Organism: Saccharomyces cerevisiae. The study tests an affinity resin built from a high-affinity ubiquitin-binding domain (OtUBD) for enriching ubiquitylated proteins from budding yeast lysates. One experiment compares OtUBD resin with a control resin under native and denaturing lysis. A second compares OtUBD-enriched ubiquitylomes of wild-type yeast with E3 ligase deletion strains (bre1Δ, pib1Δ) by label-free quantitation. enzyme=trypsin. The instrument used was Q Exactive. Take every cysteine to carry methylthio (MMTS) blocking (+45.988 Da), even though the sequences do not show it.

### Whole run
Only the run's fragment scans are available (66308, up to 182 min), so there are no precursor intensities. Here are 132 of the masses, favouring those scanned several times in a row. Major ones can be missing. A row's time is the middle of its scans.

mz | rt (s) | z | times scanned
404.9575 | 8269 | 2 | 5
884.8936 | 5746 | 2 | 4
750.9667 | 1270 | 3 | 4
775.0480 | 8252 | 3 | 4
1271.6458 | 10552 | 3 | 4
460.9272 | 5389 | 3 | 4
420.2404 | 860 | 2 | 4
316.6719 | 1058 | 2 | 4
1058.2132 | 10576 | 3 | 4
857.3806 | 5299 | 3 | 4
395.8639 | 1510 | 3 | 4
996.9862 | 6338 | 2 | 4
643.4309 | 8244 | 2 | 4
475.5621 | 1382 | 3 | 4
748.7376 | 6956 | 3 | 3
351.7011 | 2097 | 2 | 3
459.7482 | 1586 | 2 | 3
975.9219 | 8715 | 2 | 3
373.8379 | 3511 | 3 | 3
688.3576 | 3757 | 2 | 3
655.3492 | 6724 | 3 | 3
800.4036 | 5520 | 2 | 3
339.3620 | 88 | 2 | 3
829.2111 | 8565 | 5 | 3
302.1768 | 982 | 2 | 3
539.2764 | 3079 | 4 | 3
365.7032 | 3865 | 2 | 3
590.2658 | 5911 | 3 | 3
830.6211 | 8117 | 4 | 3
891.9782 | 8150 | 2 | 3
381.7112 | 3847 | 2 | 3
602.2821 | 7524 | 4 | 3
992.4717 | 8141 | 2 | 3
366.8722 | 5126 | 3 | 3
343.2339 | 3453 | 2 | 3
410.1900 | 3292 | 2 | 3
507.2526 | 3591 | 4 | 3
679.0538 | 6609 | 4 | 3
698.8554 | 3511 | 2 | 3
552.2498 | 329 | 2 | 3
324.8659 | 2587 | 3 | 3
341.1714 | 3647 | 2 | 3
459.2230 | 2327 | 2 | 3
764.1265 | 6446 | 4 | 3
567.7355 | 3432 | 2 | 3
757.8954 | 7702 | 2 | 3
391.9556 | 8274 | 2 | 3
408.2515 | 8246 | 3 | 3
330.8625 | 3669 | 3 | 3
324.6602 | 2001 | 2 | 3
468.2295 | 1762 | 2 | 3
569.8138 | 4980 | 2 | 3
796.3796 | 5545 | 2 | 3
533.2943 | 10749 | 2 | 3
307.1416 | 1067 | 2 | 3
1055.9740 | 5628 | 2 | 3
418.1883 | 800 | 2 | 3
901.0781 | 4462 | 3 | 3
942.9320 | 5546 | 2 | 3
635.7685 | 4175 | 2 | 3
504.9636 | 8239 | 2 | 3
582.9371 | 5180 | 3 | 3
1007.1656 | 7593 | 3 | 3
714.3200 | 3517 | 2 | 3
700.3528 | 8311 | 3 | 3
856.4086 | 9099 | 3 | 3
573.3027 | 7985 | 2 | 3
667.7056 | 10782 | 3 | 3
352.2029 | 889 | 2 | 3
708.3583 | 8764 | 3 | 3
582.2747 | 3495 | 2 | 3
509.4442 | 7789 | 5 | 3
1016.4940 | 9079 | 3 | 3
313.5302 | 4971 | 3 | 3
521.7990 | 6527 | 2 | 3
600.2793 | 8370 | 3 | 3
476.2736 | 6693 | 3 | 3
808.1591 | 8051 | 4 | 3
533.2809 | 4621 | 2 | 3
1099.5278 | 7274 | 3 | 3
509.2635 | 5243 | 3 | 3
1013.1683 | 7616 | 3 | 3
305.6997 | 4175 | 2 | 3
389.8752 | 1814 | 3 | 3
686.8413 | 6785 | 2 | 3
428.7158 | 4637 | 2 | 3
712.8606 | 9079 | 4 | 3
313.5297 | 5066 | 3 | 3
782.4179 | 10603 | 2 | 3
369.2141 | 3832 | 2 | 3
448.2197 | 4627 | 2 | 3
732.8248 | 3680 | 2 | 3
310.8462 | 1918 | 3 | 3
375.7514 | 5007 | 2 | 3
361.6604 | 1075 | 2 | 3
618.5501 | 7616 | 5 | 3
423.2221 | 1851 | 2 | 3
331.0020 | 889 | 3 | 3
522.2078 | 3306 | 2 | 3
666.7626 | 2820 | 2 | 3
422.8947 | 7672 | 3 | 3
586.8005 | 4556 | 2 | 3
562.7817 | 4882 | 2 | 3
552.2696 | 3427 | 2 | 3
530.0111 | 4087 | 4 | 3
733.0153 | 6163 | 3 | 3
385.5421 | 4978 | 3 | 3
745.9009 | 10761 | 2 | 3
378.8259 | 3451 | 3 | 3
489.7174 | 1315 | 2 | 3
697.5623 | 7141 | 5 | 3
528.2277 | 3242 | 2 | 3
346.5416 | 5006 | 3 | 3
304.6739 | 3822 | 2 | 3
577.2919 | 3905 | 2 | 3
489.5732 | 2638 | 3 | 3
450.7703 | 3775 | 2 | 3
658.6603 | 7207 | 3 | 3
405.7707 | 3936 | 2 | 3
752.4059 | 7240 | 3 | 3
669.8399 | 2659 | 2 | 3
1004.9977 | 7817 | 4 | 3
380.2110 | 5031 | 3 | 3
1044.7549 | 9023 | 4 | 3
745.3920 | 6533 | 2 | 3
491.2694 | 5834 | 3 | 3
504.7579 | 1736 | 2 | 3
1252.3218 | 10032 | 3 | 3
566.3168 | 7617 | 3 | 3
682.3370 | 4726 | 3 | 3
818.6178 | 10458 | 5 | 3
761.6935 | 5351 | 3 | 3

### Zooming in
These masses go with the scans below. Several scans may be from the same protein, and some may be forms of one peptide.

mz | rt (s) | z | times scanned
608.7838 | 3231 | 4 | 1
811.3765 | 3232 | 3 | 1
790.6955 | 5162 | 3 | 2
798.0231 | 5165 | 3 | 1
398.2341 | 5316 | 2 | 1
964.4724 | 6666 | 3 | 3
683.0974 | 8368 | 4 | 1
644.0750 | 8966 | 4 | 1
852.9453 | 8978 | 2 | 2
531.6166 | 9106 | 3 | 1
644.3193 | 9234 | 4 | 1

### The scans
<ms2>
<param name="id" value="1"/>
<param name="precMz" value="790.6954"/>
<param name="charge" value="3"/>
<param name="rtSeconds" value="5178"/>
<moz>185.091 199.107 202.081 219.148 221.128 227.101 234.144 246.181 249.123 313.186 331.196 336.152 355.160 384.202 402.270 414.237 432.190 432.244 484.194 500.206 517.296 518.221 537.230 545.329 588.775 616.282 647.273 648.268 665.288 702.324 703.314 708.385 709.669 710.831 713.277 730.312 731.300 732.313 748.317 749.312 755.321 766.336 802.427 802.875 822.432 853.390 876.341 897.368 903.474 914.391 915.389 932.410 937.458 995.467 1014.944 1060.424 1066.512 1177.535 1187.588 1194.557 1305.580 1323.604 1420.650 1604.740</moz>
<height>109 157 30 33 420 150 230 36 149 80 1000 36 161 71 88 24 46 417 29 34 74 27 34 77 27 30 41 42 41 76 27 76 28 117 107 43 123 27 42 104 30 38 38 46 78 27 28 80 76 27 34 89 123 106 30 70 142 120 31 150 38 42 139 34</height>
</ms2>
ID: TFSNSGATPSPEQEDNYLTPSK [99%]
Ions assigned: 234.14 -> y2+, 331.20 -> y3+, 432.24 -> y4+, 545.33 -> y5+, 708.39 -> y6+, 822.43 -> y7+, 937.46 -> y8+, 1066.51 -> y9+, 1194.56 -> y10+, 1323.60 -> y11+, 1420.65 -> y12+, 710.83 -> y12++, 1604.74 -> y14+, 802.88 -> y14++, 853.39 -> y15++, 249.12 -> b2+, 336.15 -> b3+, 537.23 -> b5+, 665.29 -> b7+, 766.34 -> b8+, 313.19 -> y3-H2O+, 414.24 -> y4-H2O+, 1177.54 -> y10-NH3+, 588.78 -> y10-H2O++, 1305.58 -> y11-H2O+, 702.32 -> y12-NH3++, 432.19 -> b4-H2O+, 647.27 -> b7-H2O+, 648.27 -> b7-NH3+, 748.32 -> b8-H2O+, 749.31 -> b8-NH3+, 932.41 -> b10-H2O+, 221.13 -> a2+, 185.09 -> int. PS, 199.11 -> int. TP, 202.08 -> int. SN, 227.10 -> int. PE, 355.16 -> int. PEQ

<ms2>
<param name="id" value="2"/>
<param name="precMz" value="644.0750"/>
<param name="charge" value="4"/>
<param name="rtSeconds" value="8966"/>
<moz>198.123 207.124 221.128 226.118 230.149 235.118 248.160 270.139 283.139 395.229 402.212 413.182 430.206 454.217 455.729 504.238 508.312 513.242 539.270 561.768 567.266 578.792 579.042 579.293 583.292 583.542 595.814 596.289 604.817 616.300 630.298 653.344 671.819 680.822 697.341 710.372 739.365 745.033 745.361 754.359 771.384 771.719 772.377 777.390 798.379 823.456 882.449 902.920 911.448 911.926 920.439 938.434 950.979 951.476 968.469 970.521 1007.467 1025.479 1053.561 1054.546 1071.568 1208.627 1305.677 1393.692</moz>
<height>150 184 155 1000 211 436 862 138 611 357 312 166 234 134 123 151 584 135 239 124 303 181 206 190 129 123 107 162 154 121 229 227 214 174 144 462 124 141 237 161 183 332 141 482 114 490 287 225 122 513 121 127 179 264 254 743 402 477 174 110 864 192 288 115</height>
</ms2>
ID: GSVPANFHGNSLSPHTFISDLFTK [99%]
Ions assigned: 248.16 -> y2+, 395.23 -> y3+, 508.31 -> y4+, 710.37 -> y6+, 823.46 -> y7+, 970.52 -> y8+, 1071.57 -> y9+, 1208.63 -> y10+, 604.82 -> y10++, 1305.68 -> y11+, 653.34 -> y11++, 882.45 -> y16++, 950.98 -> y17++, 745.03 -> y20+++, 777.39 -> y21+++, 583.29 -> y21++++, 230.15 -> y2-H2O+, 1053.56 -> y9-H2O+, 1054.55 -> y9-NH3+, 595.81 -> y10-H2O++, 226.12 -> b3-H2O+, 207.12 -> int. PH-CO, 235.12 -> int. PH, 283.14 -> int. PAN, 430.21 -> int. PANF, 567.27 -> int. PANFH, 583.54 -> y21++++ 13C, 745.36 -> y20+++ 13C, 951.48 -> y17++ 13C

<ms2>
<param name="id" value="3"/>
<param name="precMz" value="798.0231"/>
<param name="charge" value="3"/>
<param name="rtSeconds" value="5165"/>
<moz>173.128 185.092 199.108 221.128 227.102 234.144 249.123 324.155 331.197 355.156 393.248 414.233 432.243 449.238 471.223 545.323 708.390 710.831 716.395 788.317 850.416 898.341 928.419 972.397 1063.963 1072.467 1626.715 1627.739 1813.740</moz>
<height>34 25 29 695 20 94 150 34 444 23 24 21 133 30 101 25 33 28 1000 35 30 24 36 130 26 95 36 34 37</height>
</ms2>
ID: unknown

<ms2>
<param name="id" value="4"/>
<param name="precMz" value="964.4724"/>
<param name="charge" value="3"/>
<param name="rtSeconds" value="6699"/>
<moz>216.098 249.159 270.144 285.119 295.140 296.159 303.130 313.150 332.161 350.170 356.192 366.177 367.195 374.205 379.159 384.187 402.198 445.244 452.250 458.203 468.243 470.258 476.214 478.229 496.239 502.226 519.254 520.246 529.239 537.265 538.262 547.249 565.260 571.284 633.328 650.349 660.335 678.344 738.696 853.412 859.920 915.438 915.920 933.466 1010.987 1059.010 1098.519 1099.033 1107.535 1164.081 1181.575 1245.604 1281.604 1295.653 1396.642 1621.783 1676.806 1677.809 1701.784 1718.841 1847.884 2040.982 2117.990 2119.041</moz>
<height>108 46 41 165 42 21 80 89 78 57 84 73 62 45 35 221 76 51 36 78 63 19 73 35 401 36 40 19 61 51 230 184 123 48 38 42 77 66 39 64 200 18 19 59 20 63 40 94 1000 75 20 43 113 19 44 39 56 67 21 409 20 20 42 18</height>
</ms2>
ID: SGASVYIPPTAEPPKDNSNLSLDAYER [99%]
Ions assigned: 538.26 -> y4+, 853.41 -> y7+, 1281.60 -> y11+, 1396.64 -> y12+, 1621.78 -> y14+, 1718.84 -> y15+, 859.92 -> y15++, 1847.88 -> y16+, 1059.01 -> y19++, 1107.54 -> y20++, 1164.08 -> y21++, 1245.60 -> y22++, 216.10 -> b3+, 303.13 -> b4+, 402.20 -> b5+, 565.26 -> b6+, 678.34 -> b7+, 520.25 -> y4-H2O+, 915.44 -> y16-H2O++, 915.92 -> y16-NH3++, 1099.03 -> y20-NH3++, 285.12 -> b4-H2O+, 384.19 -> b5-H2O+, 547.25 -> b6-H2O+, 660.34 -> b7-H2O+, 374.21 -> a5+, 537.27 -> a6+, 650.35 -> a7+, 270.14 -> int. PTA, 296.16 -> int. PPT, 332.16 -> int. SVY-H2O, 350.17 -> int. SVY, 367.20 -> int. PPTA, 452.25 -> int. EPPK, 496.24 -> int. PPTAE

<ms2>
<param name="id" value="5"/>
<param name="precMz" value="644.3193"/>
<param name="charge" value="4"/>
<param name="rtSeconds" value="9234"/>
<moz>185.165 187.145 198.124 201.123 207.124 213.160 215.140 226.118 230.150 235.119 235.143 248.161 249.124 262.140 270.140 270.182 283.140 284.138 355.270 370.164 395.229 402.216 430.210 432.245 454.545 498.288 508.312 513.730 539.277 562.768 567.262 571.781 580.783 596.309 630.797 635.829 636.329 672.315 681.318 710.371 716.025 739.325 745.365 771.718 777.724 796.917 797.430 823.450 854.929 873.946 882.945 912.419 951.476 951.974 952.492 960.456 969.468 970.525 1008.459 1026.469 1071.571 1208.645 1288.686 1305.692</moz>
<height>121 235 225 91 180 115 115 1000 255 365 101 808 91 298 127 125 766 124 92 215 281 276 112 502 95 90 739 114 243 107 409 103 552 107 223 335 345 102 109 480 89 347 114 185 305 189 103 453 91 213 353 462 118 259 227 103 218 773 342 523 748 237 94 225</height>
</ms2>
Against scan 2, the neutral mass is about 0.98 Da heavier. Shared peaks include scan 2's y3+, y4+, y6+, y7+, y8+, y9+, y10+ and y11+. Shifted by that mass, divided by the ion's charge: that scan's y16++ to 882.95, y17++ to 951.48, y20+++ to 745.37, y21+++ to 777.72.
ID: GSVPANFHGN(+0.98)SLSPHTFISDLFTK [95%]
Ions assigned: 248.16 -> y2+, 395.23 -> y3+, 508.31 -> y4+, 710.37 -> y6+, 823.45 -> y7+, 970.53 -> y8+, 1071.57 -> y9+, 1208.65 -> y10+, 1305.69 -> y11+, 796.92 -> y14++, 882.95 -> y16++, 951.48 -> y17++, 745.37 -> y20+++, 777.72 -> y21+++, 230.15 -> y2-H2O+, 596.31 -> y10-NH3++, 873.95 -> y16-H2O++, 226.12 -> b3-H2O+, 201.12 -> int. SL, 207.12 -> int. PH-CO, 235.12 -> int. PH, 249.12 -> int. TF, 283.14 -> int. PAN, 430.21 -> int. PANF, 951.97 -> y17++ 13C

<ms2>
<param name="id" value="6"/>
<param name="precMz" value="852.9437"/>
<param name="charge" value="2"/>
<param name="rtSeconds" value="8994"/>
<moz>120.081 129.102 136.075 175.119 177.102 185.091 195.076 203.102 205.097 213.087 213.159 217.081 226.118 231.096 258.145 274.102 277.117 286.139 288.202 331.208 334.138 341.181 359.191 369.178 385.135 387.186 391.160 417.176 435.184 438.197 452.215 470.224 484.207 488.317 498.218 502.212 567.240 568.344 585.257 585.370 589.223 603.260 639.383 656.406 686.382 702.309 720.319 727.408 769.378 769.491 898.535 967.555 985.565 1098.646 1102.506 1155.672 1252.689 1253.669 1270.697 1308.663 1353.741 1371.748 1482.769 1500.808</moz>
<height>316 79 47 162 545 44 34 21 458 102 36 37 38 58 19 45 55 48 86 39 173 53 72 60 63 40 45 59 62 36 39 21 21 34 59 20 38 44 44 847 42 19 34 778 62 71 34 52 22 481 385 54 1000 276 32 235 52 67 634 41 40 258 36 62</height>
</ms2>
ID: GFETN(+0.98)GLSEIAPSILR [99%]
Ions assigned: 175.12 -> y1+, 288.20 -> y2+, 488.32 -> y4+, 585.37 -> y5+, 656.41 -> y6+, 769.49 -> y7+, 898.54 -> y8+, 985.57 -> y9+, 1098.65 -> y10+, 1155.67 -> y11+, 1270.70 -> y12+, 1371.75 -> y13+, 686.38 -> y13++, 205.10 -> b2+, 334.14 -> b3+, 435.18 -> b4+, 720.32 -> b7+, 568.34 -> y5-NH3+, 639.38 -> y6-NH3+, 967.56 -> y9-H2O+, 1252.69 -> y12-H2O+, 1253.67 -> y12-NH3+, 1353.74 -> y13-H2O+, 1482.77 -> y14-H2O+, 417.18 -> b4-H2O+, 589.22 -> b6-H2O+, 702.31 -> b7-H2O+, 1102.51 -> b11-H2O+, 177.10 -> a2+, 185.09 -> int. PS, 203.10 -> int. ET-CO, 213.09 -> int. ET-H2O, 217.08 -> int. TN(+0.98), 231.10 -> int. ET, 258.15 -> int. GLS, 274.10 -> int. TN(+0.98)G, 277.12 -> int. FE, 286.14 -> int. N(+0.98)GL, 387.19 -> int. TN(+0.98)GL, 120.08 -> imm. F

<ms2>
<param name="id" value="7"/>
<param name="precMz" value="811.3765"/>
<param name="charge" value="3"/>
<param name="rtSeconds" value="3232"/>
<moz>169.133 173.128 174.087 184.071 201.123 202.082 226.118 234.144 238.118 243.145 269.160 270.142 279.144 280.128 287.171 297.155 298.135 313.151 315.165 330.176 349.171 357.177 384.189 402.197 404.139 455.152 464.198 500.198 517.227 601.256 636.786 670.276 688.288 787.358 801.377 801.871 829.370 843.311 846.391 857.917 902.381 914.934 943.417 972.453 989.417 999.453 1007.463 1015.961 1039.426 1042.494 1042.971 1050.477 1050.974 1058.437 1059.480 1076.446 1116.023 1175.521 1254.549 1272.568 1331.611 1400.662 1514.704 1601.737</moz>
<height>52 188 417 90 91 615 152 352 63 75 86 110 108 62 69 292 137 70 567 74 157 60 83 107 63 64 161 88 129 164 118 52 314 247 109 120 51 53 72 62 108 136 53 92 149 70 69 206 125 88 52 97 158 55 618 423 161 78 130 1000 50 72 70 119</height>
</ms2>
ID: NSLSSDNLSNKPVSSDVSHDDSK [99%]
Ions assigned: 234.14 -> y2+, 349.17 -> y3+, 464.20 -> y4+, 601.26 -> y5+, 688.29 -> y6+, 787.36 -> y7+, 902.38 -> y8+, 989.42 -> y9+, 1076.45 -> y10+, 1175.52 -> y11+, 1272.57 -> y12+, 636.79 -> y12++, 1400.66 -> y13+, 1514.70 -> y14+, 1601.74 -> y15+, 801.38 -> y15++, 857.92 -> y16++, 914.93 -> y17++, 972.45 -> y18++, 1015.96 -> y19++, 1059.48 -> y20++, 1116.02 -> y21++, 202.08 -> b2+, 315.17 -> b3+, 402.20 -> b4+, 670.28 -> y6-H2O+, 1058.44 -> y10-H2O+, 1254.55 -> y12-H2O+, 1050.48 -> y20-H2O++, 1050.97 -> y20-NH3++, 184.07 -> b2-H2O+, 297.16 -> b3-H2O+, 384.19 -> b4-H2O+, 174.09 -> a2+, 287.17 -> a3+, 173.13 -> int. SL-CO, 201.12 -> int. SL, 243.15 -> int. NK, 330.18 -> int. SNK, 404.14 -> int. SSDN, 455.15 -> int. SHDD

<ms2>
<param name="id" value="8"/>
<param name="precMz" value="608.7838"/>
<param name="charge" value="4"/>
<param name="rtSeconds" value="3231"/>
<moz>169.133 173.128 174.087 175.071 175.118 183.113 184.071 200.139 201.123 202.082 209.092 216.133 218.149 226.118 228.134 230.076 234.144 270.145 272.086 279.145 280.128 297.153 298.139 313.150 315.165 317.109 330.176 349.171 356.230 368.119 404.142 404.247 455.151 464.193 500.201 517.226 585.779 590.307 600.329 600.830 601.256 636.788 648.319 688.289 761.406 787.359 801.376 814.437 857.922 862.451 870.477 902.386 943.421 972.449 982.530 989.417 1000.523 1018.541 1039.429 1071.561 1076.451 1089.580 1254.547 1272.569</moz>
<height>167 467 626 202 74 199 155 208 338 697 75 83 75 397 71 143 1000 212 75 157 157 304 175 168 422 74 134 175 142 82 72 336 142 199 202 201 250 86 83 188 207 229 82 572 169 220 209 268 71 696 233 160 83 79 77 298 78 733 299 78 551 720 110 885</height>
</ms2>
Same neutral mass as scan 7, in a different charge state and at about the same time. Shared peaks include scan 7's y8+, y9+, y10+, y12+, y12++, y15++, y16++ and y18++.
ID: NSLSSDNLSNKPVSSDVSHDDSK [99%]
Ions assigned: 234.14 -> y2+, 349.17 -> y3+, 464.19 -> y4+, 601.26 -> y5+, 688.29 -> y6+, 787.36 -> y7+, 902.39 -> y8+, 989.42 -> y9+, 1076.45 -> y10+, 1272.57 -> y12+, 636.79 -> y12++, 801.38 -> y15++, 857.92 -> y16++, 972.45 -> y18++, 202.08 -> b2+, 315.17 -> b3+, 216.13 -> y2-H2O+, 1254.55 -> y12-H2O+, 184.07 -> b2-H2O+, 297.15 -> b3-H2O+, 298.14 -> b3-NH3+, 174.09 -> a2+, 173.13 -> int. SL-CO, 175.07 -> int. SS, 183.11 -> int. SL-H2O, 200.14 -> int. NL-CO, 201.12 -> int. SL, 228.13 -> int. NL, 230.08 -> int. DN, 317.11 -> int. SDN, 330.18 -> int. SNK, 368.12 -> int. HDD, 404.14 -> int. SSDN, 455.15 -> int. SHDD

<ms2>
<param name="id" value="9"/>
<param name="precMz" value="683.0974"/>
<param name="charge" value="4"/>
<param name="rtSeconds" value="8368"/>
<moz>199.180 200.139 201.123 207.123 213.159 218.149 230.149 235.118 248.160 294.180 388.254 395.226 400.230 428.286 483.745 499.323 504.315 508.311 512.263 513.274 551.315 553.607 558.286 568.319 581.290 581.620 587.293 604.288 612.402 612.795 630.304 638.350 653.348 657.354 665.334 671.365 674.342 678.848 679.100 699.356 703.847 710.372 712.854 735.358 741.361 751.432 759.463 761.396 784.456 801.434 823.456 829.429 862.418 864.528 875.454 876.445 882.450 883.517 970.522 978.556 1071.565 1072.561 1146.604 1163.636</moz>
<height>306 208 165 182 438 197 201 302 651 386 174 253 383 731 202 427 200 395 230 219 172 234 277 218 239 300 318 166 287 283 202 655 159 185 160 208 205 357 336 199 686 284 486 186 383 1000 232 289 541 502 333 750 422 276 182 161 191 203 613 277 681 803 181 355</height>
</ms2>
Against scan 2, the neutral mass is about 156.09 Da heavier. Recurring here: that scan's y3+, y4+, y6+, y7+, y8+, y9+, y11++ and y16++.
ID: RGSVPANFHGNSLSPHTFISDLFTK [99%]
Ions assigned: 248.16 -> y2+, 395.23 -> y3+, 508.31 -> y4+, 710.37 -> y6+, 823.46 -> y7+, 970.52 -> y8+, 1071.57 -> y9+, 653.35 -> y11++, 882.45 -> y16++, 400.23 -> b4+, 568.32 -> b6+, 829.43 -> b8+, 483.75 -> b9++, 512.26 -> b10++, 612.80 -> b12++, 712.85 -> b14++, 553.61 -> b16+++, 587.29 -> b17+++, 741.36 -> b21+++, 230.15 -> y2-H2O+, 665.33 -> b7-NH3+, 604.29 -> b12-NH3++, 703.85 -> b14-H2O++, 801.43 -> a8+, 678.85 -> prec-NH3++++, 201.12 -> int. SL, 207.12 -> int. PH-CO, 235.12 -> int. PH, 679.10 -> prec-NH3++++ 13C, 1072.56 -> y9+ 13C

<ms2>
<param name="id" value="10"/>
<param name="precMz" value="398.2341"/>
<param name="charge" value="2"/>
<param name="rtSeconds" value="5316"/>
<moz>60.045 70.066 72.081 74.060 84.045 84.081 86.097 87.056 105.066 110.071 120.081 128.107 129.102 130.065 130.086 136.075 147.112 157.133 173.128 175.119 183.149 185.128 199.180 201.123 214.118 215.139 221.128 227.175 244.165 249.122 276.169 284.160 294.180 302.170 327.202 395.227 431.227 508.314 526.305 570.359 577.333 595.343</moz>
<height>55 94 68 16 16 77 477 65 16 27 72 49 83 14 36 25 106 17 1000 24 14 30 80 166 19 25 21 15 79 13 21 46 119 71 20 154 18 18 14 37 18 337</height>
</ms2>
ID: SISITFK [99%]
Ions assigned: 147.11 -> y1+, 294.18 -> y2+, 395.23 -> y3+, 508.31 -> y4+, 595.34 -> y5+, 201.12 -> b2+, 129.10 -> y1-H2O+, 130.09 -> y1-NH3+, 276.17 -> y2-H2O+, 577.33 -> y5-H2O+, 60.05 -> a1+, 173.13 -> a2+, 215.14 -> int. IT, 221.13 -> int. TF-CO, 249.12 -> int. TF, 284.16 -> int. SIT-H2O, 302.17 -> int. SIT, 74.06 -> imm. T, 84.08 -> imm. K-NH3, 86.10 -> imm. L/I, 120.08 -> imm. F

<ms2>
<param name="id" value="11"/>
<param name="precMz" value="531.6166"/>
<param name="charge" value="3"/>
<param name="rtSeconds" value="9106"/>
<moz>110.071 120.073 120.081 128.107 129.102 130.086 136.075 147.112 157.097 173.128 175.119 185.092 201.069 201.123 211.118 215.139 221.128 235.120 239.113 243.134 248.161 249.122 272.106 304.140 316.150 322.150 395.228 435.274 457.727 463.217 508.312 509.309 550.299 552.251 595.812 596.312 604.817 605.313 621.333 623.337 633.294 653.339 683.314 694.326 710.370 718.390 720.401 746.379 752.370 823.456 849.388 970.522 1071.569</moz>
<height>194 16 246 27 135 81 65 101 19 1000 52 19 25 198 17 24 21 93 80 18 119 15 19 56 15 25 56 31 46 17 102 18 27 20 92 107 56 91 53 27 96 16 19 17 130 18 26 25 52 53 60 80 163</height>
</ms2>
Against scan 2, this peptide measures about 980.44 Da lighter. Recurring here: that scan's y3+, y4+, y6+, y7+, y8+, y9+, y10++ and y11++.
ID: SLSPHTFISDLFTK [99%]
Ions assigned: 147.11 -> y1+, 248.16 -> y2+, 395.23 -> y3+, 508.31 -> y4+, 623.34 -> y5+, 710.37 -> y6+, 823.46 -> y7+, 970.52 -> y8+, 1071.57 -> y9+, 604.82 -> y10++, 653.34 -> y11++, 201.12 -> b2+, 129.10 -> y1-H2O+, 130.09 -> y1-NH3+, 595.81 -> y10-H2O++, 752.37 -> b7-H2O+, 173.13 -> a2+, 157.10 -> int. SP-CO, 185.09 -> int. SP, 211.12 -> int. HT-CO, 221.13 -> int. TF-CO, 235.12 -> int. PH, 239.11 -> int. HT, 249.12 -> int. TF, 304.14 -> int. SPH-H2O, 316.15 -> int. ISD, 322.15 -> int. SPH, 463.22 -> int. FISD, 110.07 -> imm. H, 120.08 -> imm. F, 596.31 -> y10-H2O++ 13C

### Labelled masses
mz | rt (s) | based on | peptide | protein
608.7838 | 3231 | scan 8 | NSLSSDNLSNKPVSSDVSHDDSK | ALY1
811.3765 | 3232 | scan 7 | NSLSSDNLSNKPVSSDVSHDDSK | ALY1
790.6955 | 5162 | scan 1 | TFSNSGATPSPEQEDNYLTPSK | ALY1
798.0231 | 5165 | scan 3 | not assigned | -
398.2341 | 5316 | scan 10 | SISITFK | ALY1
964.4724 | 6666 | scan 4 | SGASVYIPPTAEPPKDNSNLSLDAYER | ALY1
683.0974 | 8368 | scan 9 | RGSVPANFHGNSLSPHTFISDLFTK | ALY1
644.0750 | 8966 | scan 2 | GSVPANFHGNSLSPHTFISDLFTK | ALY1
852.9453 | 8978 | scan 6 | GFETN(+0.98)GLSEIAPSILR | ALY1
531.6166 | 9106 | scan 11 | SLSPHTFISDLFTK | ALY1
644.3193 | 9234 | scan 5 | GSVPANFHGN(+0.98)SLSPHTFISDLFTK | ALY1

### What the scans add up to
- Scans 1, 2, 4, 5, 6, 7, 8, 9, 10 and 11: 8 peptides of Arrestin-related trafficking adapter 6 (ALY1, P36117). These scans cover residues 51-66, 81-87, 154-203 and 218-264 of its 915 residues.